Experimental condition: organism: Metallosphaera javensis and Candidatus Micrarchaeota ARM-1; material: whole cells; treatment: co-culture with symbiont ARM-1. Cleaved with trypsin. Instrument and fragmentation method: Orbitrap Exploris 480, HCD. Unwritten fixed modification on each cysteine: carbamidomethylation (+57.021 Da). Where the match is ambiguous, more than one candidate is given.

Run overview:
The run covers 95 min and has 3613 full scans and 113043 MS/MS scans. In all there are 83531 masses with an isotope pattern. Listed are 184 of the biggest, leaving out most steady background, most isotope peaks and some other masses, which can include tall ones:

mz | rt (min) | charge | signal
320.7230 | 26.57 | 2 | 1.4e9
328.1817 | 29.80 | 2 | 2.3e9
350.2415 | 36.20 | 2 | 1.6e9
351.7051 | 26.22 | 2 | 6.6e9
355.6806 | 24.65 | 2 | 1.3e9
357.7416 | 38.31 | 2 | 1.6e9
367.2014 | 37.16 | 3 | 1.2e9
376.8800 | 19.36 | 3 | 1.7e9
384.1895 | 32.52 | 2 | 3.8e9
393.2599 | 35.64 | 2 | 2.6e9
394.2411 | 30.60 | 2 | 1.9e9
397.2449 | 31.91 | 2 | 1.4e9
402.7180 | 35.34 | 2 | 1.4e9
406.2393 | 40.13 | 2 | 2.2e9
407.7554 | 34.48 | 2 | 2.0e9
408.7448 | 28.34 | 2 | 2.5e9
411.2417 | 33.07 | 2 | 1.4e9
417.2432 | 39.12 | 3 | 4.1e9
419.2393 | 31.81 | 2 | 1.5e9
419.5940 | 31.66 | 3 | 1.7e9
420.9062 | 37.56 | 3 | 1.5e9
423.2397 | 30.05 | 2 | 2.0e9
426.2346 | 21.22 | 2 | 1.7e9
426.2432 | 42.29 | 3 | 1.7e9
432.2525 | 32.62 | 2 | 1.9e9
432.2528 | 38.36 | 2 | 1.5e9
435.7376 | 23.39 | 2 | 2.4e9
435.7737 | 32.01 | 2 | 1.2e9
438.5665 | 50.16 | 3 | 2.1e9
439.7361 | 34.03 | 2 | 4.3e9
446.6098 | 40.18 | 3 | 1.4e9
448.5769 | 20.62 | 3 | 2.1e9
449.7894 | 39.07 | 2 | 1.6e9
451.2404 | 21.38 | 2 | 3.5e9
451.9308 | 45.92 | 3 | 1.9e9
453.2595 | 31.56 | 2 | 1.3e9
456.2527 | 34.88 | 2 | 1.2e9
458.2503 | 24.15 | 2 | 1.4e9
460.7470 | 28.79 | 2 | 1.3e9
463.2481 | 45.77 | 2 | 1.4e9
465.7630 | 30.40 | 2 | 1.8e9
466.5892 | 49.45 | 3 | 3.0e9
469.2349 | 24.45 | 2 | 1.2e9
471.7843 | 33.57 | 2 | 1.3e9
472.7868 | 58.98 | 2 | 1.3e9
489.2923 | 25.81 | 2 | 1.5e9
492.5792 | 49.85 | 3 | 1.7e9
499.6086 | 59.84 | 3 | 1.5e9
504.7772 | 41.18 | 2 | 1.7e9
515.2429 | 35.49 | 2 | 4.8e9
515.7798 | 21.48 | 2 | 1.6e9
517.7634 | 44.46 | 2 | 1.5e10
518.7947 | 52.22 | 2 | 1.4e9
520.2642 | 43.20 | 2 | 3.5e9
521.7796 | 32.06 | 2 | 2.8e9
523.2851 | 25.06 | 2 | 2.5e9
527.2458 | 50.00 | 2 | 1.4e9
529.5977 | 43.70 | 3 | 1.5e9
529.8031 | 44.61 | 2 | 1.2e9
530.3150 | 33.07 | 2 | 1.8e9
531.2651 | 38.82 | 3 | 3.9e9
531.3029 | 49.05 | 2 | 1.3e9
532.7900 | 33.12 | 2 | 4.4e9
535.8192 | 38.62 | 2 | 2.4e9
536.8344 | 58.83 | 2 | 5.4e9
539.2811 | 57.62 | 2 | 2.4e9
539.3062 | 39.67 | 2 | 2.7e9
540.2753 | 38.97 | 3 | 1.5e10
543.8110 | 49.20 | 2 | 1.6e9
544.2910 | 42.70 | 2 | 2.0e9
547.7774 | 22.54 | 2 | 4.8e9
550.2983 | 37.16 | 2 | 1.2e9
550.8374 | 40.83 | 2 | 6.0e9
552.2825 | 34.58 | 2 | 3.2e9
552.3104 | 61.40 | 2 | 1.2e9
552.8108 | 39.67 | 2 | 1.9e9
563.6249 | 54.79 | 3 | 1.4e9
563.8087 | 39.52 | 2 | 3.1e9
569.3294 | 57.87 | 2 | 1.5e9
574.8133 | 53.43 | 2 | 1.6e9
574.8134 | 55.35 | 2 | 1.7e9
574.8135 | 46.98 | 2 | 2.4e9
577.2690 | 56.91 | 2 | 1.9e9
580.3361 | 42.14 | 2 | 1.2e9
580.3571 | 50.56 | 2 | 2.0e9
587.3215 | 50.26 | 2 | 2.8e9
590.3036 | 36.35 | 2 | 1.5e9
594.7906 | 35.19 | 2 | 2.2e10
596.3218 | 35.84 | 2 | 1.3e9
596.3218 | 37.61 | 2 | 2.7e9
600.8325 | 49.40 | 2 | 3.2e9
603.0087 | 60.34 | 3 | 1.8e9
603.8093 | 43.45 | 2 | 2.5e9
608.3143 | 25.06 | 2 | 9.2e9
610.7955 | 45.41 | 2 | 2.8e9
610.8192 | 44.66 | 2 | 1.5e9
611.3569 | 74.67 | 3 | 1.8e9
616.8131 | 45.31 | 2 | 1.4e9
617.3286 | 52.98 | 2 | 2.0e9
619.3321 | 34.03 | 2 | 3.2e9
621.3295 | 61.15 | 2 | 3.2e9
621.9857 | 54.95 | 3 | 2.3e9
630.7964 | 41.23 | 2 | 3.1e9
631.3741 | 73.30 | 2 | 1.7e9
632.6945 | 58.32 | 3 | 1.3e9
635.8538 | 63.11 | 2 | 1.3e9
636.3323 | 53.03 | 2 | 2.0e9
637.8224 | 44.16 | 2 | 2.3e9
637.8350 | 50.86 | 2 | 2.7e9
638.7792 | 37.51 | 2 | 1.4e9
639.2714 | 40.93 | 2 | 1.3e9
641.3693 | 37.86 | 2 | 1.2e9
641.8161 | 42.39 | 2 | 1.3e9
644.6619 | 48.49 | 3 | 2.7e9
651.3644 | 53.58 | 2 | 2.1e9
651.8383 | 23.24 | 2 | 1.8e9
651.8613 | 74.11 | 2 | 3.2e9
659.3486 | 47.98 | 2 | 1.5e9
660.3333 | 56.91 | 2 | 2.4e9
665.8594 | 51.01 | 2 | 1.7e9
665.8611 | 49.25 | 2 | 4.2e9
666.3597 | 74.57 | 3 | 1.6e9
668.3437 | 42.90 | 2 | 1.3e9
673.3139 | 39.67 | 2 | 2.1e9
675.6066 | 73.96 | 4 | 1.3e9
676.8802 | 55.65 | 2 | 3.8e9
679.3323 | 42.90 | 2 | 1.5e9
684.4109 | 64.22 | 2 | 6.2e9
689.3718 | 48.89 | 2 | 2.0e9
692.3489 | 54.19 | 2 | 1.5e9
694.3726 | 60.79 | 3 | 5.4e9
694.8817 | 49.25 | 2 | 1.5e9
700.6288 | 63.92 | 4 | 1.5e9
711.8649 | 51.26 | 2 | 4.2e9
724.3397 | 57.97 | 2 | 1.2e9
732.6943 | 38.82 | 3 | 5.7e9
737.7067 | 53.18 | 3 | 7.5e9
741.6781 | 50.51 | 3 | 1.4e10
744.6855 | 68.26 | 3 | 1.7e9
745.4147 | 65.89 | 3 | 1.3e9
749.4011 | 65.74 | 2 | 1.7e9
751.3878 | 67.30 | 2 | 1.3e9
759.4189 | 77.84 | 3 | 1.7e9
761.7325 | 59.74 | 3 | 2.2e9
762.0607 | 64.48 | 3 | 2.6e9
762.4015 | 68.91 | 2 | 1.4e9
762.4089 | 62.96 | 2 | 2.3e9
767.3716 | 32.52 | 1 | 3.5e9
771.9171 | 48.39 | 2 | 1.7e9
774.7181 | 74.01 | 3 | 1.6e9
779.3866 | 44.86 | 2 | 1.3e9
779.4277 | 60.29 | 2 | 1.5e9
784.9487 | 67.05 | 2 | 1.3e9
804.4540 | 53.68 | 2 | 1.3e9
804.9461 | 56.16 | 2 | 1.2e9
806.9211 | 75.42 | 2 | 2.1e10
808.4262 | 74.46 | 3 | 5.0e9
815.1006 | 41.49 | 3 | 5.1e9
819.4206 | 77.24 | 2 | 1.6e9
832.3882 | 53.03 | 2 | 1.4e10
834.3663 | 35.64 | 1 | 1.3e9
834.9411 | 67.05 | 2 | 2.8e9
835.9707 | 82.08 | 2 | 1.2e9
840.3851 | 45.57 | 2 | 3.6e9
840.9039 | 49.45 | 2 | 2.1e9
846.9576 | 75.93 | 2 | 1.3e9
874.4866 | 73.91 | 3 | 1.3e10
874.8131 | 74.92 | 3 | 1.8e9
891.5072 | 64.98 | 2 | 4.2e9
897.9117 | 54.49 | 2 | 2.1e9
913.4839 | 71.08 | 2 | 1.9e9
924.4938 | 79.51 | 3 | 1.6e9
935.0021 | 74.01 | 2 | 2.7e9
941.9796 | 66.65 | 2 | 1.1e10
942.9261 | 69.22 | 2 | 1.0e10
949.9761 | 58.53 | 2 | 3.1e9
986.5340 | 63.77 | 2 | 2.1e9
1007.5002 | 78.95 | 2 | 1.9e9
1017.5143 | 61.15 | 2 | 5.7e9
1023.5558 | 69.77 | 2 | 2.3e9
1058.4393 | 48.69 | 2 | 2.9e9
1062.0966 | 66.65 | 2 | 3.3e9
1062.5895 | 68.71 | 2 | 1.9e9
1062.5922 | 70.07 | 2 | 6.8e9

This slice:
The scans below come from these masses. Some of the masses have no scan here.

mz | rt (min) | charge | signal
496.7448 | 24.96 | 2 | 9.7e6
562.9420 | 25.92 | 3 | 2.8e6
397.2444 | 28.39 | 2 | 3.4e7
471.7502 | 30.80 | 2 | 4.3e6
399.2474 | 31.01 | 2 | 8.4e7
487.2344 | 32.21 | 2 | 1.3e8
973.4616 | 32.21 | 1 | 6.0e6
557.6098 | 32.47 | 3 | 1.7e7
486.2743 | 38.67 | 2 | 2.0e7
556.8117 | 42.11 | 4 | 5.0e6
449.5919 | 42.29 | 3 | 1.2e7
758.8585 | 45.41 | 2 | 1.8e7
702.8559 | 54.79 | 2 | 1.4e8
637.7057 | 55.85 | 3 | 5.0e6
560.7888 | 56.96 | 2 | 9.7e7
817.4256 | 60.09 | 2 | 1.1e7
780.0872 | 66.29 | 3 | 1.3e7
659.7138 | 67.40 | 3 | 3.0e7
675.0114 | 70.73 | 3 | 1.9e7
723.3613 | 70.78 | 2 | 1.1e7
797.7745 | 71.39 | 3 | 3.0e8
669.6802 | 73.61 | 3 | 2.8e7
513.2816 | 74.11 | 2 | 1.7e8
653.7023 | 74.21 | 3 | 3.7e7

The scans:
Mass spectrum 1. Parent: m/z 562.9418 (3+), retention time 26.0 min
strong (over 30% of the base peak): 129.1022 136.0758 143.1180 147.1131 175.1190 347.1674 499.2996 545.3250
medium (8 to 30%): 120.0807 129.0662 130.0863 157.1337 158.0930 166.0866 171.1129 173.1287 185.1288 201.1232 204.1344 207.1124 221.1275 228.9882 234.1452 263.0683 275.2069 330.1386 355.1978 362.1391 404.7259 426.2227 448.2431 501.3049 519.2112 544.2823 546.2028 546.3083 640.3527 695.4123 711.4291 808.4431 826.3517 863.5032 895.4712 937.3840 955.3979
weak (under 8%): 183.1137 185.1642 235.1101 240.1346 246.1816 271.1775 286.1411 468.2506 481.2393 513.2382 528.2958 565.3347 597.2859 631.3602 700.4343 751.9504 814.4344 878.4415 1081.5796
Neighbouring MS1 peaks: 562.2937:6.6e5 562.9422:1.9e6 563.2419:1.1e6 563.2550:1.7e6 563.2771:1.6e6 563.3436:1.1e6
What each peak is: 175.1190 [y1], 426.2227 [y3], 640.3527 [y5], 808.4431 [y7], 404.7259 [y7++], 895.4712 [y8], 448.2431 [y8++], 1081.5796 [y10], 201.1232 [b2], 158.0930 [y1-NH3], 878.4415 [y8-NH3], 183.1137 [b2-H2O], 173.1287 [a2], 355.1978 [internal VSPA]
Candidate peptides: {"LSEEM[+15.9949]SVSPATLHNR": "99%"}

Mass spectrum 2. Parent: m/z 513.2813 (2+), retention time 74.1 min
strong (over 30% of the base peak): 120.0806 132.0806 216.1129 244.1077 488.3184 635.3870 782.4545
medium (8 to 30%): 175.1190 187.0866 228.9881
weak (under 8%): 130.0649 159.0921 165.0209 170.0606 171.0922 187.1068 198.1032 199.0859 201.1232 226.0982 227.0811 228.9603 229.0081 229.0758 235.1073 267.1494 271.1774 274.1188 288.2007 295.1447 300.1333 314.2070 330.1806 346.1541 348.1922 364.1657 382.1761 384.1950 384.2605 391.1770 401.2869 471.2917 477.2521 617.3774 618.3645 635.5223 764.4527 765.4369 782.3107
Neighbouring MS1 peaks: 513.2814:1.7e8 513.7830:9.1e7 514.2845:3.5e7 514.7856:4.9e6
What each peak is: 175.1190 [y1], 288.2007 [y2], 401.2869 [y3], 488.3184 [y4], 635.3870 [y5], 782.4545 [y6], 244.1077 [b2], 391.1770 [b3], 271.1774 [y2-NH3], 384.2605 [y3-NH3], 471.2917 [y4-NH3], 617.3774 [y5-H2O], 618.3645 [y5-NH3], 226.0982 [b2-H2O], 216.1129 [a2], 201.1232 [internal SL], 235.1073 [internal FS], 267.1494 [internal FF-CO], 295.1447 [internal FF], 314.2070 [internal SLL], 330.1806 [internal FSL-H2O], 348.1922 [internal FSL], 364.1657 [internal FFS-H2O], 382.1761 [internal FFS], 120.0806 [Imm-F], 159.0921 [Imm-W]
Candidate peptides: {"GWFFSLLR": "99%"}

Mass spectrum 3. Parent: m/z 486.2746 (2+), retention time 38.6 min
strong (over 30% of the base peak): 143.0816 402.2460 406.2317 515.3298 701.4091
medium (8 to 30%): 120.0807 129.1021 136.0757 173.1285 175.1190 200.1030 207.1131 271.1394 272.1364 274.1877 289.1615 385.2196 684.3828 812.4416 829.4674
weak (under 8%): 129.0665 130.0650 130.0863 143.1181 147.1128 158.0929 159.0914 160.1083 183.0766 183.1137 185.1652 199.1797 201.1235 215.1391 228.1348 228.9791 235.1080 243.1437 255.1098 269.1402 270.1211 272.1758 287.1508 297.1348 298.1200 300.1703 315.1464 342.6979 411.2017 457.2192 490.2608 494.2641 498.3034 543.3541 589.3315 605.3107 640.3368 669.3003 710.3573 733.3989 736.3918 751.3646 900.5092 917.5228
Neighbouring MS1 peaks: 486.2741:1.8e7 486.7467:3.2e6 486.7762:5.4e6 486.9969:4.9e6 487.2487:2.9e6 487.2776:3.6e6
What each peak is: 175.1190 [y1], 289.1615 [y2], 402.2460 [y3], 515.3298 [y4], 701.4091 [y5], 829.4674 [y6], 900.5092 [y7], 143.0816 [b2], 271.1394 [b3], 457.2192 [b4], 158.0929 [y1-NH3], 272.1364 [y2-NH3], 385.2196 [y3-NH3], 498.3034 [y4-NH3], 684.3828 [y5-NH3], 342.6979 [y5-NH3++], 812.4416 [y6-NH3], 243.1437 [a3], 200.1030 [internal AQ], 228.1348 [internal LN], 272.1758 [internal WL-CO], 287.1508 [internal QW-CO], 300.1703 [internal WL], 315.1464 [internal QW], 159.0914 [Imm-W]
Candidate peptides: {"AAQWLLNR": "85%", "AAQWLINR": "10%"}

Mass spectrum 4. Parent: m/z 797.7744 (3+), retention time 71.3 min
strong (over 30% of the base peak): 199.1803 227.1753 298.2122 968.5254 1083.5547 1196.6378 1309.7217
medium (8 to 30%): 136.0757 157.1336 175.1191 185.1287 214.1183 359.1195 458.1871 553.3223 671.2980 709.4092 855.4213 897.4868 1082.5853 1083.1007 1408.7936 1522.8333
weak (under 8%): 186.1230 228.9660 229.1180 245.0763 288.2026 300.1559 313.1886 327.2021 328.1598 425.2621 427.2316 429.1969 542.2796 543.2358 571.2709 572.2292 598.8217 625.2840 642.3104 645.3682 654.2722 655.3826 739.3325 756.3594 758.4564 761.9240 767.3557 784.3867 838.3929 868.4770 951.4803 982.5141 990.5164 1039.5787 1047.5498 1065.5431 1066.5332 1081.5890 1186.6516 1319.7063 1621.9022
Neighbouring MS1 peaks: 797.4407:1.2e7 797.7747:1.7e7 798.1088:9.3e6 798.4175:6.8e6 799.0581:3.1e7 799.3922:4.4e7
What each peak is: nothing assigned
Candidate peptides: none found
Seems to contain ions of: IIAIDENVNVLIDATSGVQHLR/3 at m/z 797.44, with 175.1191 [y1], 227.1753 [b2], 288.2026 [y2], 298.2122 [b3], 425.2621 [y3], 553.3223 [y4], 709.4092 [y6], 868.4770 [b8], 897.4868 [y8], 968.5254 [y9], 982.5141 [b9], 1081.5890 [b10], 1083.5547 [y10], 1196.6378 [y11], 1309.7217 [y12], 1408.7936 [y13], 1522.8333 [y14], 1621.9022 [y15]

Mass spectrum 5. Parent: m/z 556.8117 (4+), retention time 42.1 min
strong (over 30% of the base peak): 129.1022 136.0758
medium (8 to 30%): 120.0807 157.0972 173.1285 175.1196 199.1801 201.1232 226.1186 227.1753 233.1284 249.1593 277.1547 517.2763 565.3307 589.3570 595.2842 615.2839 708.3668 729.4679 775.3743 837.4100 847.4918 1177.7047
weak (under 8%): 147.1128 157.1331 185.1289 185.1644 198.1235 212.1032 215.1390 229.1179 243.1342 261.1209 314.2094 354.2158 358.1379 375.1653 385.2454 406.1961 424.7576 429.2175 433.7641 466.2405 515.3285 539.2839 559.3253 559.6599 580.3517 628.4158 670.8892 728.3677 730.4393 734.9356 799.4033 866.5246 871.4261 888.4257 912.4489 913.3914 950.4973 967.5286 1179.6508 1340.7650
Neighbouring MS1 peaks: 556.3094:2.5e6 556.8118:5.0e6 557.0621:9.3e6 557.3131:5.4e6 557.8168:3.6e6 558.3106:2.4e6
What each peak is: nothing assigned
Candidate peptides: not identified

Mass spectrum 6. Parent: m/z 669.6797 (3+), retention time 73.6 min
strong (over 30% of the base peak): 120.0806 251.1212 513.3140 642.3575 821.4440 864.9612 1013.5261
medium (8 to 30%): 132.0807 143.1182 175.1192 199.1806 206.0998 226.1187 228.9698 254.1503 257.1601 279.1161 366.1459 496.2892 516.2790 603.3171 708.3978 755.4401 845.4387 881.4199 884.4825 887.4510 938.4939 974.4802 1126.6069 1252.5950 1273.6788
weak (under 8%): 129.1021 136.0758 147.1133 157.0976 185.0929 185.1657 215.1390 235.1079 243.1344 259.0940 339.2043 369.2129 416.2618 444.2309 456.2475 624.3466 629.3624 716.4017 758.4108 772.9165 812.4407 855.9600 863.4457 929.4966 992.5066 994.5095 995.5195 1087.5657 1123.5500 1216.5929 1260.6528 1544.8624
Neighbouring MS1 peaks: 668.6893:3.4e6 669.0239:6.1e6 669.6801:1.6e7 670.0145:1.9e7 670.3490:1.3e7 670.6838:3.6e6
What each peak is: 175.1192 [y1], 416.2618 [y3], 513.3140 [y4], 257.1601 [y4++], 642.3575 [y5], 755.4401 [y6], 884.4825 [y7], 1013.5261 [y8], 1126.6069 [y9], 1273.6788 [y10], 708.3978 [y11++], 772.9165 [y12++], 821.4440 [y13++], 864.9612 [y14++], 938.4939 [y15++], 279.1161 [b2], 366.1459 [b3], 881.4199 [b7], 994.5095 [b8], 1123.5500 [b9], 1252.5950 [b10], 496.2892 [y4-NH3], 624.3466 [y5-H2O], 995.5195 [y8-H2O], 812.4407 [y13-H2O++], 855.9600 [y14-H2O++], 929.4966 [y15-H2O++], 251.1212 [a2], 157.0976 [internal SP-CO], 185.0929 [internal SP], 215.1390 [internal IE-CO], 226.1187 [internal PQ], 235.1079 [internal FS], 243.1344 [internal IE], 259.0940 [internal EE], 339.2043 [internal PQI], 369.2129 [internal PEK[+14.0157]], 456.2475 [internal SPEK[+14.0157]], 516.2790 [internal PEK[+14.0157]F], 629.3624 [internal PEK[+14.0157]FI], 758.4108 [internal PEK[+14.0157]FIE], 120.0806 [Imm-F]
Candidate peptides: {"MFSPEK[+14.0157]FIEEIEPQIR": "90%"}

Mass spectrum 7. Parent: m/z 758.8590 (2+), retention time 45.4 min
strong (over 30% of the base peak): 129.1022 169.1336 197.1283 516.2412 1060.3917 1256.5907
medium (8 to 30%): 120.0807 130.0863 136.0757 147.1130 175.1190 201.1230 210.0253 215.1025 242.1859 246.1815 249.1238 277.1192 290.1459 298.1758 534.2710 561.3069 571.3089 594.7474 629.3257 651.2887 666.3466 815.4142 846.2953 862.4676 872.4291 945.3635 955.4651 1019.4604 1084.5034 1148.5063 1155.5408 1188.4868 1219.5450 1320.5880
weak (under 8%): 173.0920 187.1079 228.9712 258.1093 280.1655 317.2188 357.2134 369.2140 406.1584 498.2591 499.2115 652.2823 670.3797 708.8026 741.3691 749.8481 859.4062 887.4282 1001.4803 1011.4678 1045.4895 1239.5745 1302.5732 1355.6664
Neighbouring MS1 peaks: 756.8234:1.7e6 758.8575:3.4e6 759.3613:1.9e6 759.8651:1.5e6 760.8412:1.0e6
What each peak is: 175.1190 [y1], 290.1459 [y2], 516.2412 [y4], 629.3257 [y5], 872.4291 [y7], 1019.4604 [y8], 1148.5063 [y9], 1219.5450 [y10], 1320.5880 [y11], 197.1283 [b2], 298.1758 [b3], 369.2140 [b4], 498.2591 [b5], 1001.4803 [b9], 499.2115 [y4-NH3], 955.4651 [y8-CH4SO], 1084.5034 [y9-CH4SO], 1155.5408 [y10-CH4SO], 1256.5907 [y11-CH4SO], 1302.5732 [y11-H2O], 652.2823 [y11-NH3++], 1355.6664 [y12-CH4SO], 280.1655 [b3-H2O], 169.1336 [a2], 749.8481 [precursor-H2O++]
Candidate peptides: {"PVTAEM[+15.9949]GWLPEDR": "99%"}

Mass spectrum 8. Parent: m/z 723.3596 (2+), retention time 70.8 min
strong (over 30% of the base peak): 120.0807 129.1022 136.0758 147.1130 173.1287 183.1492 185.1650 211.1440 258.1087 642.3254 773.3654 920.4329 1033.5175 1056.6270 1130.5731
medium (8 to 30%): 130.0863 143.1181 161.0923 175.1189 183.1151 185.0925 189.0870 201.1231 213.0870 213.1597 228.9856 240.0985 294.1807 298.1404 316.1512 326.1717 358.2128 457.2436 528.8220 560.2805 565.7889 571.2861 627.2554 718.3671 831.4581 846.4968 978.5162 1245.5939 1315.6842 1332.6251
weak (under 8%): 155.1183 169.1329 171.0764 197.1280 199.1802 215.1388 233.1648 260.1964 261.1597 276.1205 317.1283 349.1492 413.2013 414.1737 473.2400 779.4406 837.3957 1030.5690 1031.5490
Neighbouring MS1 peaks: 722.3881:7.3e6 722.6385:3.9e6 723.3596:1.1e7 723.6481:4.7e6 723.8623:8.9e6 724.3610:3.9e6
What each peak is: 147.1130 [y1], 294.1807 [y2], 457.2436 [y3], 571.2861 [y4], 642.3254 [y5], 773.3654 [y6], 920.4329 [y7], 1033.5175 [y8], 1130.5731 [y9], 565.7889 [y9++], 1245.5939 [y10], 1332.6251 [y11], 201.1231 [b2], 316.1512 [b3], 413.2013 [b4], 129.1022 [y1-H2O], 130.0863 [y1-NH3], 183.1151 [b2-H2O], 298.1404 [b3-H2O], 173.1287 [a2], 183.1492 [internal PL-CO], 185.0925 [internal DP-CO], 211.1440 [internal PL], 213.0870 [internal DP], 233.1648 [internal LF-CO], 261.1597 [internal LF], 317.1283 [internal MAN], 326.1717 [internal DPL], 349.1492 [internal ANY], 358.2128 [internal PLF], 473.2400 [internal DPLF], 120.0807 [Imm-F], 136.0758 [Imm-Y]
Candidate peptides: {"LSDPLFMANYFK": "99%"}

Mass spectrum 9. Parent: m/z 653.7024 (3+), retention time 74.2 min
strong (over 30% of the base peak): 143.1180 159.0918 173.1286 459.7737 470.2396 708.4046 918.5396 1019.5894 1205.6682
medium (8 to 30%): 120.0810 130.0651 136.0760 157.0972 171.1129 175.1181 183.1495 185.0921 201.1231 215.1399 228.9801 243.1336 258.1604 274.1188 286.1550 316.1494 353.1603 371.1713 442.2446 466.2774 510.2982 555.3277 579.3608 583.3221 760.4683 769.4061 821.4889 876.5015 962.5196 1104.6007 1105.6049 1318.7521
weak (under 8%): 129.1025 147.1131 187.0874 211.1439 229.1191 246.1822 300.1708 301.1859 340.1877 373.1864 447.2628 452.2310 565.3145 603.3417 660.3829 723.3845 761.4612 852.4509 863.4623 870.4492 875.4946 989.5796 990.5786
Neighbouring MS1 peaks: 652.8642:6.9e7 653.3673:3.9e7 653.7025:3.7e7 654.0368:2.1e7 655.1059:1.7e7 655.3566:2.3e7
What each peak is: 175.1181 [y1], 466.2774 [y3], 579.3608 [y4], 708.4046 [y5], 821.4889 [y6], 918.5396 [y7], 459.7737 [y7++], 1019.5894 [y8], 510.2982 [y8++], 1205.6682 [y9], 603.3417 [y9++], 1318.7521 [y10], 171.1129 [b2], 143.1180 [a2], 157.0972 [internal PS-CO], 183.1495 [internal PL-CO], 185.0921 [internal PS], 211.1439 [internal PL], 215.1399 [internal LE-CO], 243.1336 [internal LE], 258.1604 [internal WV-CO], 274.1188 [internal SW], 286.1550 [internal WV], 300.1708 [internal LW], 340.1877 [internal PLE], 353.1603 [internal PSW-H2O], 371.1713 [internal PSW], 373.1864 [internal SWV], 470.2396 [internal VPSW], 583.3221 [internal PSWVL], 769.4061 [internal PSWVLW], 136.0760 [Imm-Y], 159.0918 [Imm-W]
Candidate peptides: {"AVPSWVLWTPLEIYKR isolated at M+1": "99%"}

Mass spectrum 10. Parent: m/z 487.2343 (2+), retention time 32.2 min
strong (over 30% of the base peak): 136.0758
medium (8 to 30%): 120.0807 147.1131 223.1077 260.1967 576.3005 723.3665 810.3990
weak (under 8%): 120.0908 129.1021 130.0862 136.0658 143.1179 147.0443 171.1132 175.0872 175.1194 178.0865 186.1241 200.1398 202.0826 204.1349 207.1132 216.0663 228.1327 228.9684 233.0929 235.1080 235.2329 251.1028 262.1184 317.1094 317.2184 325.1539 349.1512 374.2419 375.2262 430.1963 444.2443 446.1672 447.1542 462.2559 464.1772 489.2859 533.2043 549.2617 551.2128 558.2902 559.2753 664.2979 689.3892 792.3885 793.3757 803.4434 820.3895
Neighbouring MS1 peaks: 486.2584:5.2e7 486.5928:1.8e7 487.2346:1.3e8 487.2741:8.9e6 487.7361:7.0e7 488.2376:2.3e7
What each peak is: 147.1131 [y1], 260.1967 [y2], 375.2262 [y3], 462.2559 [y4], 576.3005 [y5], 723.3665 [y6], 810.3990 [y7], 251.1028 [b2], 129.1021 [y1-H2O], 130.0862 [y1-NH3], 444.2443 [y4-H2O], 558.2902 [y5-H2O], 559.2753 [y5-NH3], 792.3885 [y7-H2O], 793.3757 [y7-NH3], 233.0929 [b2-H2O], 223.1077 [a2], 202.0826 [internal NS], 207.1132 [internal SF-CO], 235.1080 [internal SF], 262.1184 [internal FN], 317.1094 [internal NSD], 349.1512 [internal SFN], 430.1963 [internal NSDL], 464.1772 [internal FNSD], 120.0807 [Imm-F], 136.0758 [Imm-Y]
Candidate peptides: {"YSFNSDLK": "99%"}

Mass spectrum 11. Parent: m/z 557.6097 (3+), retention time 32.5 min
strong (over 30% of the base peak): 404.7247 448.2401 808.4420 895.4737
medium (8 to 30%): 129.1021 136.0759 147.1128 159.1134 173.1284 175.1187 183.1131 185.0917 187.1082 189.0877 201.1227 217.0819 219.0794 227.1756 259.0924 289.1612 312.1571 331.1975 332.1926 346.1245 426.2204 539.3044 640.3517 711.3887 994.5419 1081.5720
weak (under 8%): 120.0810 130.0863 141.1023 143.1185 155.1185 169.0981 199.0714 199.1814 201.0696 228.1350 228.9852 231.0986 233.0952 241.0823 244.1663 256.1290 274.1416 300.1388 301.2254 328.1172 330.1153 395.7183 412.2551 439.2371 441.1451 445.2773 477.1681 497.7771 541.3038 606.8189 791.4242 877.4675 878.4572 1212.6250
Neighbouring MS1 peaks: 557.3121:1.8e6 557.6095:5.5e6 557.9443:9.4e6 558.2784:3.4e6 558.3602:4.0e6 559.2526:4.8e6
Relative to scan 1, this peptide measures about 16.00 Da lighter. The peaks in common include that scan's y1, y3, y5, y7, y7++, y8, y8++ and y10.
What each peak is: 175.1187 [y1], 289.1612 [y2], 426.2204 [y3], 539.3044 [y4], 640.3517 [y5], 711.3887 [y6], 808.4420 [y7], 404.7247 [y7++], 895.4737 [y8], 448.2401 [y8++], 994.5419 [y9], 497.7771 [y9++], 1081.5720 [y10], 1212.6250 [y11], 201.1227 [b2], 395.7183 [y7-H2O++], 877.4675 [y8-H2O], 439.2371 [y8-H2O++], 183.1131 [b2-H2O], 312.1571 [b3-H2O], 173.1284 [a2], 141.1023 [internal PA-CO], 159.1134 [internal SV-CO], 169.0981 [internal PA], 185.0917 [internal SP], 187.1082 [internal SV], 189.0877 [internal SE-CO], 199.0714 [internal SE-H2O], 201.0696 [internal MS-H2O], 217.0819 [internal SE], 219.0794 [internal MS], 231.0986 [internal EE-CO], 241.0823 [internal EE-H2O], 256.1290 [internal SPA], 259.0924 [internal EE], 274.1416 [internal SVS], 346.1245 [internal SEE], 477.1681 [internal SEEM]
Candidate peptides: {"LSEEMSVSPATLHNR": "99%"}

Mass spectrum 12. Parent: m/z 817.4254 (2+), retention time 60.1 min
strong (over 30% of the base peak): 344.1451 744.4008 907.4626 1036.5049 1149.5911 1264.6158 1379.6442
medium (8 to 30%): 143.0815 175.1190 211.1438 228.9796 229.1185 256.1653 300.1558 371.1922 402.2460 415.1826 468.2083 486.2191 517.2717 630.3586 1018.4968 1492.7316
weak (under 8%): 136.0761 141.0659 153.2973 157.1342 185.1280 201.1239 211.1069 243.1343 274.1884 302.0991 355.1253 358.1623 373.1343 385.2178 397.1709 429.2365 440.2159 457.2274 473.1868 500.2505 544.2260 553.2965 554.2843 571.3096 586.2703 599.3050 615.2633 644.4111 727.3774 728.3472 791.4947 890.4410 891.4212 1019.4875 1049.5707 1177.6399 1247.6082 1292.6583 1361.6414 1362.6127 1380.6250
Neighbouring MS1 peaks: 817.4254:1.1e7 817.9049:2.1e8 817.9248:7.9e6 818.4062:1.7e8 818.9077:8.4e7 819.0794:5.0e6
What each peak is: 644.4111 [y5], 791.4947 [y6], 1049.5707 [y8], 1177.6399 [y9], 1292.6583 [y10], 229.1185 [b2], 457.2274 [b4], 744.4008 [y12-NH3++], 211.1069 [b2-H2O], 201.1239 [a2], 429.2365 [a4]
Candidate peptides: {"[+42.0106]-SVLDQEEFVELRK": "90%"}

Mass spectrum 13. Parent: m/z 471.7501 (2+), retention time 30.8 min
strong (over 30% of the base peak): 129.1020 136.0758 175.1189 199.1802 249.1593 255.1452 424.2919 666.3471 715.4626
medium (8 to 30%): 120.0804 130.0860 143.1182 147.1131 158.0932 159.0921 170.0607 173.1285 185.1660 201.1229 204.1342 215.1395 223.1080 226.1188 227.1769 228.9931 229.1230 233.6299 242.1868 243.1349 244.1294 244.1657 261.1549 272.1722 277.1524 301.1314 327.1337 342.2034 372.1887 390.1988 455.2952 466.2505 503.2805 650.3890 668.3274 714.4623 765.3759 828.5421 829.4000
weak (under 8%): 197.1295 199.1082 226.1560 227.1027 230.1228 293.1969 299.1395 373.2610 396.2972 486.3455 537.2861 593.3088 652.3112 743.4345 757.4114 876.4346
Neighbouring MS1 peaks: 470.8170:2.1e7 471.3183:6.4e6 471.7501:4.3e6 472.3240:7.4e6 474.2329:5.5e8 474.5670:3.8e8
What each peak is: 147.1131 [y1], 261.1549 [y2], 390.1988 [y3], 503.2805 [y4], 666.3471 [y5], 829.4000 [y6], 277.1524 [b2], 129.1020 [y1-H2O], 130.0860 [y1-NH3], 244.1294 [y2-NH3], 372.1887 [y3-H2O], 243.1349 [y4-H2O++], 249.1593 [a2], 136.0758 [Imm-Y]
Candidate peptides: {"IYYLENK": "95%"}

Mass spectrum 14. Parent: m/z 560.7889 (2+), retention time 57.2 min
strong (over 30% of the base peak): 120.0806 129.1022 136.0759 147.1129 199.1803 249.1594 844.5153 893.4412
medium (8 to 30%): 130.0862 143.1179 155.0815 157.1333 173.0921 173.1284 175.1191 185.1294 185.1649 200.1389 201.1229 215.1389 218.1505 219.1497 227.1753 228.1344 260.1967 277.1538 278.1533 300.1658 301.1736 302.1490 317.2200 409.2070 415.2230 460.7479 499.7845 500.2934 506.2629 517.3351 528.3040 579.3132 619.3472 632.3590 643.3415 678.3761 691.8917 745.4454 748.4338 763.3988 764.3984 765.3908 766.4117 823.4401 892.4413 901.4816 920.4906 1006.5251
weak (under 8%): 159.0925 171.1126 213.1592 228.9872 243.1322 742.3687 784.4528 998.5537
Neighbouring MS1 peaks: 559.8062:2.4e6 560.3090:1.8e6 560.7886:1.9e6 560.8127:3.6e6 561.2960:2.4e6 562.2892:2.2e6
What each peak is: 147.1129 [y1], 278.1533 [y2], 506.2629 [y4], 619.3472 [y5], 766.4117 [y6], 823.4401 [y7], 920.4906 [y8], 460.7479 [y8++], 129.1022 [y1-H2O], 130.0862 [y1-NH3], 301.1736 [y5-H2O++], 173.0921 [a2], 120.0806 [Imm-F]
Candidate peptides: {"EAPGFLLDMK": "99%"}

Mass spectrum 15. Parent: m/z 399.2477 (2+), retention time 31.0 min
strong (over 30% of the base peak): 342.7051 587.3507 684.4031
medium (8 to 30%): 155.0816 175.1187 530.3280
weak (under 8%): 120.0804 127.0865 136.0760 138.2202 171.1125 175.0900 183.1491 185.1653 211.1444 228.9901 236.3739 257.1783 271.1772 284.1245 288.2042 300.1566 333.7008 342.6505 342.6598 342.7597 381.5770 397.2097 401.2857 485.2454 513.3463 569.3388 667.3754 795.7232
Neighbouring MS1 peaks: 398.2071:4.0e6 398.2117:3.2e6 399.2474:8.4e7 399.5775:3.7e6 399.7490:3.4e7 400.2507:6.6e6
What each peak is: 175.1187 [y1], 288.2042 [y2], 401.2857 [y3], 530.3280 [y4], 587.3507 [y5], 684.4031 [y6], 342.7051 [y6++], 211.1444 [b2], 397.2097 [b4], 271.1772 [y2-NH3], 569.3388 [y5-H2O], 667.3754 [y6-NH3], 333.7008 [y6-H2O++], 183.1491 [a2], 127.0865 [internal PG-CO], 155.0816 [internal PG], 284.1245 [internal PGE], 300.1566 [internal GEI]
Candidate peptides: {"IPGEIIR": "99%"}

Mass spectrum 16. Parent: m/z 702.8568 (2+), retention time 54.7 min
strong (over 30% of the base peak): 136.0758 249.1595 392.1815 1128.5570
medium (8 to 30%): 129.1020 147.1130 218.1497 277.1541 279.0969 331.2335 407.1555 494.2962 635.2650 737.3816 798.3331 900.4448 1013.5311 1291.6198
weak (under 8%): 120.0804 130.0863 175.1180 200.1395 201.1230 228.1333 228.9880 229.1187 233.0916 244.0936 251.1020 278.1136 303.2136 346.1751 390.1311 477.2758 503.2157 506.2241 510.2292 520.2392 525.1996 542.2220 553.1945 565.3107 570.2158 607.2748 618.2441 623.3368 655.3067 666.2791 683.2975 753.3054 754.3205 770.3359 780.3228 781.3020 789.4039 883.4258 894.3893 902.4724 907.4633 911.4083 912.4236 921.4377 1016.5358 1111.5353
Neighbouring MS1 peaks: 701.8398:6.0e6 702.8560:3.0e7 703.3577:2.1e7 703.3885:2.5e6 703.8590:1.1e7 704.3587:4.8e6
What each peak is: 147.1130 [y1], 218.1497 [y2], 331.2335 [y3], 494.2962 [y4], 623.3368 [y5], 737.3816 [y6], 900.4448 [y7], 1013.5311 [y8], 1128.5570 [y9], 1291.6198 [y10], 277.1541 [b2], 392.1815 [b3], 911.4083 [b7], 129.1020 [y1-H2O], 130.0863 [y1-NH3], 200.1395 [y2-H2O], 201.1230 [y2-NH3], 883.4258 [y7-NH3], 1111.5353 [y9-NH3], 894.3893 [b7-NH3], 249.1595 [a2], 229.1187 [internal DL], 244.0936 [internal NE], 251.1020 [internal YD-CO], 278.1136 [internal YN], 279.0969 [internal YD], 407.1555 [internal YNE], 506.2241 [internal DLYN], 520.2392 [internal LYNE], 570.2158 [internal YNEY], 136.0758 [Imm-Y]
Candidate peptides: {"IYDLYNEYIAK": "99%"}

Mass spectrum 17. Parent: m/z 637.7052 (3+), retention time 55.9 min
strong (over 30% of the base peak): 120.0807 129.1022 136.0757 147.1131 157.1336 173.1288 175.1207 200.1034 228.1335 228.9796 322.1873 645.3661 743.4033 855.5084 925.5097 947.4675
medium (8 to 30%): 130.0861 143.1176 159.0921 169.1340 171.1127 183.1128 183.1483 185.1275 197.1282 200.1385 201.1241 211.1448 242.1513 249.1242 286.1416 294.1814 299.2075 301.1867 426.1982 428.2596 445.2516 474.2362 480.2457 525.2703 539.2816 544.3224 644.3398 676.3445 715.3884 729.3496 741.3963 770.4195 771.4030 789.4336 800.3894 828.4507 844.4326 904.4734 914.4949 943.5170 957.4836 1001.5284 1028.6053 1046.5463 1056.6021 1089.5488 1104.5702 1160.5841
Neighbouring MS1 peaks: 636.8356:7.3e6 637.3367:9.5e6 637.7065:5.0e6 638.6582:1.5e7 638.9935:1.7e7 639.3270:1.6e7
What each peak is: 175.1207 [y1], 445.2516 [y5], 544.3224 [y6], 645.3661 [y7], 855.5084 [y9], 428.2596 [y9++], 644.3398 [b6], 743.4033 [b7], 943.5170 [b9], 1056.6021 [b10], 120.0807 [b2-NH3++], 925.5097 [b9-H2O], 1028.6053 [a10]
Candidate peptides: {"VRETASVLSIPLTVGGGVR": "90%"}

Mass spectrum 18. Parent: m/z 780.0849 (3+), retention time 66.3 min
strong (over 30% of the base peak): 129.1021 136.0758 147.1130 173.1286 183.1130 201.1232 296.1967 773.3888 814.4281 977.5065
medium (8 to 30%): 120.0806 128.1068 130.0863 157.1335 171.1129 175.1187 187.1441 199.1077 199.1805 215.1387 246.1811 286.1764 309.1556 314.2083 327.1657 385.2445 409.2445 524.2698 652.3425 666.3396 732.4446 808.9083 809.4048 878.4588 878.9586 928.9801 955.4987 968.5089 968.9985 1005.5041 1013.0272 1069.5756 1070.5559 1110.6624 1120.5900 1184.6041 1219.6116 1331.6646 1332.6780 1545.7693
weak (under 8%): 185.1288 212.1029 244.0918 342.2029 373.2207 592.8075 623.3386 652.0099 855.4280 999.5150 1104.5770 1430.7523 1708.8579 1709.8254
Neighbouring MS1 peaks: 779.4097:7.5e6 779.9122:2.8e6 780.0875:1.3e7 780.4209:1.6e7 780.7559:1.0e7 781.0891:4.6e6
What each peak is: 147.1130 [y1], 246.1811 [y2], 409.2445 [y3], 524.2698 [y4], 623.3386 [y5], 999.5150 [y8], 814.4281 [y13++], 878.4588 [y14++], 928.9801 [y15++], 977.5065 [y16++], 1013.0272 [y17++], 1069.5756 [y18++], 201.1232 [b2], 314.2083 [b3], 385.2445 [b4], 129.1021 [y1-H2O], 130.0863 [y1-NH3], 968.5089 [y16-H2O++], 968.9985 [y16-NH3++], 183.1130 [b2-H2O], 296.1967 [b3-H2O], 173.1286 [a2], 157.1335 [internal LA-CO], 171.1129 [internal PT-CO], 185.1288 [internal LA], 187.1441 [internal TL-CO], 199.1077 [internal PT], 215.1387 [internal TL], 244.0918 [internal DQ], 286.1764 [internal TLA], 309.1556 [internal PTQ-H2O], 327.1657 [internal PTQ], 120.0806 [Imm-F], 136.0758 [Imm-Y], 878.9586 [y14++ M+1]
Candidate peptides: {"VTLAPTQPIRFDQTFVDYVK": "99%"}

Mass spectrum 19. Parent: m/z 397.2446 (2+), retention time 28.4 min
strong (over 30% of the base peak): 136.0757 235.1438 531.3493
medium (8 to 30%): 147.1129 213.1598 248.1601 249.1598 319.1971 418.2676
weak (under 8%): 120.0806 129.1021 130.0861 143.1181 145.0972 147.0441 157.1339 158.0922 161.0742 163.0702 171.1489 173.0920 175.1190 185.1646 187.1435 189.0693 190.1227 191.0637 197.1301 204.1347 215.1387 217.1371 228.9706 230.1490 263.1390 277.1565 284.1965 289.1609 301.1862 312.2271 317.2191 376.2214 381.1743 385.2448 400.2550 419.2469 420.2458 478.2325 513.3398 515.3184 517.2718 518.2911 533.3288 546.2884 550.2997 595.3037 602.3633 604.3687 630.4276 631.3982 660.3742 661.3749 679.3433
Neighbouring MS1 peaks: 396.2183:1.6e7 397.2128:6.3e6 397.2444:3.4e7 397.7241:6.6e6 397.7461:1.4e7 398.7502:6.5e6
What each peak is: 147.1129 [y1], 248.1601 [y2], 319.1971 [y3], 418.2676 [y4], 531.3493 [y5], 263.1390 [b2], 376.2214 [b3], 129.1021 [y1-H2O], 130.0861 [y1-NH3], 230.1490 [y2-H2O], 301.1862 [y3-H2O], 400.2550 [y4-H2O], 513.3398 [y5-H2O], 235.1438 [a2], 145.0972 [internal AT-CO], 173.0920 [internal AT], 185.1646 [internal VL-CO], 213.1598 [internal VL], 284.1965 [internal LVA], 312.2271 [internal VLV], 385.2448 [internal LVAT], 136.0757 [Imm-Y]
Candidate peptides: {"YVLVATK": "99%"}

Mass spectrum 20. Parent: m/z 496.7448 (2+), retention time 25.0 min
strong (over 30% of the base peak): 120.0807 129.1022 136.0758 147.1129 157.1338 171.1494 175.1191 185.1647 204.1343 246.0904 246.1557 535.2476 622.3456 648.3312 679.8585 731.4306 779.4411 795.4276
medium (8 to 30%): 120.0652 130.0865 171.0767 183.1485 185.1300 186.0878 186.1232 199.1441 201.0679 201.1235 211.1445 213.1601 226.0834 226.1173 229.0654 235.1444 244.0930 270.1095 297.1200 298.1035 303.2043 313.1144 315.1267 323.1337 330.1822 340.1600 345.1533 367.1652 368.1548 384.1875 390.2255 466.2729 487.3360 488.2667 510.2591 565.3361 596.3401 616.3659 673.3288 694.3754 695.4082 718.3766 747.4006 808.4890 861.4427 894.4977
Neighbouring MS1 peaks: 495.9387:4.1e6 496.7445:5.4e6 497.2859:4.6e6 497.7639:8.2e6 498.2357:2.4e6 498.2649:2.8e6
What each peak is: 175.1191 [y1], 246.1557 [y2], 535.2476 [y5], 648.3312 [y6], 747.4006 [y7], 861.4427 [y8], 246.0904 [b2], 229.0654 [b2-NH3]
Candidate peptides: {"MNVISSDAR": "99%"}

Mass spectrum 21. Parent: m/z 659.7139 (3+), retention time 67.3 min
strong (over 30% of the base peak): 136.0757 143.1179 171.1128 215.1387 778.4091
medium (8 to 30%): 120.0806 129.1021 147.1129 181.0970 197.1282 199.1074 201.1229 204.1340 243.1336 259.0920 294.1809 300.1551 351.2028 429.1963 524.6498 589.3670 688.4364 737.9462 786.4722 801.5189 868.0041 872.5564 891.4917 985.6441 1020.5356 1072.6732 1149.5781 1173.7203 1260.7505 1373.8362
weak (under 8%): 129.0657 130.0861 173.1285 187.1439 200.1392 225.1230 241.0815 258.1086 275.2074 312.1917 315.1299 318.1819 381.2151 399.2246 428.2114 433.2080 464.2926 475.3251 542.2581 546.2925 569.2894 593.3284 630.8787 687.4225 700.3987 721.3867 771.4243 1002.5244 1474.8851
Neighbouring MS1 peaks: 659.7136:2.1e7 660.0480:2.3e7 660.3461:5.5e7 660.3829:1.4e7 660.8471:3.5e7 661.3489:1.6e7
What each peak is: 147.1129 [y1], 275.2074 [y2], 475.3251 [y4], 589.3670 [y5], 688.4364 [y6], 801.5189 [y7], 872.5564 [y8], 985.6441 [y9], 1072.6732 [y10], 1173.7203 [y11], 1260.7505 [y12], 630.8787 [y12++], 1373.8362 [y13], 687.4225 [y13++], 1474.8851 [y14], 737.9462 [y14++], 786.4722 [y15++], 524.6498 [y15+++], 868.0041 [y16++], 243.1336 [b2], 129.1021 [y1-H2O], 130.0861 [y1-NH3], 225.1230 [b2-H2O], 215.1387 [a2], 171.1128 [internal PT-CO], 173.1285 [internal LS-CO], 181.0970 [internal PT-H2O], 199.1074 [internal PT], 201.1229 [internal LS], 294.1809 [internal PTL-H2O], 312.1917 [internal PTL], 399.2246 [internal PTLS], 136.0757 [Imm-Y]
Candidate peptides: {"EIYPTLSTSLALVNSLKK": "99%"}

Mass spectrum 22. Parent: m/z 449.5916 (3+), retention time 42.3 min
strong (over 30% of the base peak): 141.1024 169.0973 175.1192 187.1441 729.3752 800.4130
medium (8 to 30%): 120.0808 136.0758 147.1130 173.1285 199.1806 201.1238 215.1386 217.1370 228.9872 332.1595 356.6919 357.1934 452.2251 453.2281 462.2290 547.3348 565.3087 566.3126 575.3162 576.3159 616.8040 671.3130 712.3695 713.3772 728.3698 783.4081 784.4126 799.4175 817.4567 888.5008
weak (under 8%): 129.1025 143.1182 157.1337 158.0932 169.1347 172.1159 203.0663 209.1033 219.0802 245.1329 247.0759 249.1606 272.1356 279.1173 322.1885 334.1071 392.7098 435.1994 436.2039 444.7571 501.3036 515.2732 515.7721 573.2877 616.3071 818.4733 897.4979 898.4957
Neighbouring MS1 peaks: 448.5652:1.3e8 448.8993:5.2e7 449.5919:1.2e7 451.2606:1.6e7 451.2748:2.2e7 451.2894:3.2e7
What each peak is: 175.1192 [y1], 547.3348 [y4], 817.4567 [y7], 888.5008 [y8], 444.7571 [y8++], 501.3036 [y9++], 215.1386 [b2], 897.4979 [b9], 158.0932 [y1-NH3], 783.4081 [b8-NH3], 187.1441 [a2], 120.0808 [Imm-F], 898.4957 [b9 M+1]
Candidate peptides: {"TLMLAGNVPFKR": "99%"}

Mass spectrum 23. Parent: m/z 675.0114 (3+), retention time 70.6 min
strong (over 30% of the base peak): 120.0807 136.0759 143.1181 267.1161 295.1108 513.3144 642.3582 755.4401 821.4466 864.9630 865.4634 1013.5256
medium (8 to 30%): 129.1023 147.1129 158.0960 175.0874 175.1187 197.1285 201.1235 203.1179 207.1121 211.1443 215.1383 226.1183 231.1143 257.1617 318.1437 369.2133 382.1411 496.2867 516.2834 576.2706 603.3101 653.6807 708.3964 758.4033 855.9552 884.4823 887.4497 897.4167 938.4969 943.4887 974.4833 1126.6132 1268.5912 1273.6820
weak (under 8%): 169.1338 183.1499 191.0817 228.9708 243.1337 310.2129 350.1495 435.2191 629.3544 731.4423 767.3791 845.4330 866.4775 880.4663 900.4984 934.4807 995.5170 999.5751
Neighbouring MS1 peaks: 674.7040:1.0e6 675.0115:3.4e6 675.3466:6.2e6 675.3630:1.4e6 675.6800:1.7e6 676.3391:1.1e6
Relative to scan 6, this peptide measures about 16.00 Da heavier. Recurring here: scan 6's y7, y8, y9, y10, y11++, y13++, y14++ and y15++. Shifted by that mass: scan 6's b2 to 295.1108, b3 to 382.1411, b7 to 897.4167, b10 to 1268.5912.
What each peak is: 175.1187 [y1], 513.3144 [y4], 257.1617 [y4++], 642.3582 [y5], 755.4401 [y6], 884.4823 [y7], 1013.5256 [y8], 1126.6132 [y9], 1273.6820 [y10], 708.3964 [y11++], 821.4466 [y13++], 864.9630 [y14++], 938.4969 [y15++], 295.1108 [b2], 382.1411 [b3], 897.4167 [b7], 1268.5912 [b10], 496.2867 [y4-NH3], 866.4775 [y7-H2O], 995.5170 [y8-H2O], 855.9552 [y14-H2O++], 231.1143 [b2-CH4SO], 318.1437 [b3-CH4SO], 267.1161 [a2], 653.6807 [precursor-CH4SO+++], 215.1383 [internal IE-CO], 226.1183 [internal PQ], 243.1337 [internal IE], 369.2133 [internal PEK[+14.0157]], 516.2834 [internal PEK[+14.0157]F], 758.4033 [internal PEK[+14.0157]FIE], 120.0807 [Imm-F], 865.4634 [y14++ M+1]
Candidate peptides: {"M[+15.9949]FSPEK[+14.0157]FIEEIEPQIR": "90%"}

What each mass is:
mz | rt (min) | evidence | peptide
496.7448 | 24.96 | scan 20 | MNVISSDAR
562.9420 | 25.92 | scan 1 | LSEEM[+15.9949]SVSPATLHNR
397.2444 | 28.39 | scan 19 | YVLVATK
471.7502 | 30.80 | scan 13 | IYYLENK
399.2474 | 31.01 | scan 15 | IPGEIIR
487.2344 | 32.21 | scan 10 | YSFNSDLK
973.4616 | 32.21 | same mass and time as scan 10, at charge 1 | YSFNSDLK
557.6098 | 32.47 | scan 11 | LSEEMSVSPATLHNR
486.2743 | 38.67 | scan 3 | AAQWLLNR
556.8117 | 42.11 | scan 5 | unknown
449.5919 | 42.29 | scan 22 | TLMLAGNVPFKR
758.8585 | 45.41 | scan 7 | PVTAEM[+15.9949]GWLPEDR
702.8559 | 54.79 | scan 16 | IYDLYNEYIAK
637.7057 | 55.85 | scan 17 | VRETASVLSIPLTVGGGVR
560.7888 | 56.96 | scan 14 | EAPGFLLDMK
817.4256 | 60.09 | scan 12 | [+42.0106]-SVLDQEEFVELRK
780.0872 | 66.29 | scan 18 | VTLAPTQPIRFDQTFVDYVK
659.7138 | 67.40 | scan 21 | EIYPTLSTSLALVNSLKK
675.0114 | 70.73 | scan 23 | M[+15.9949]FSPEK[+14.0157]FIEEIEPQIR
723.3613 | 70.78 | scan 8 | LSDPLFMANYFK
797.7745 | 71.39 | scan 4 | unknown
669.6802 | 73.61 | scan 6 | MFSPEK[+14.0157]FIEEIEPQIR
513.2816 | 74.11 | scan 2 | GWFFSLLR
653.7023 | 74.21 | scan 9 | AVPSWVLWTPLEIYKR isolated at M+1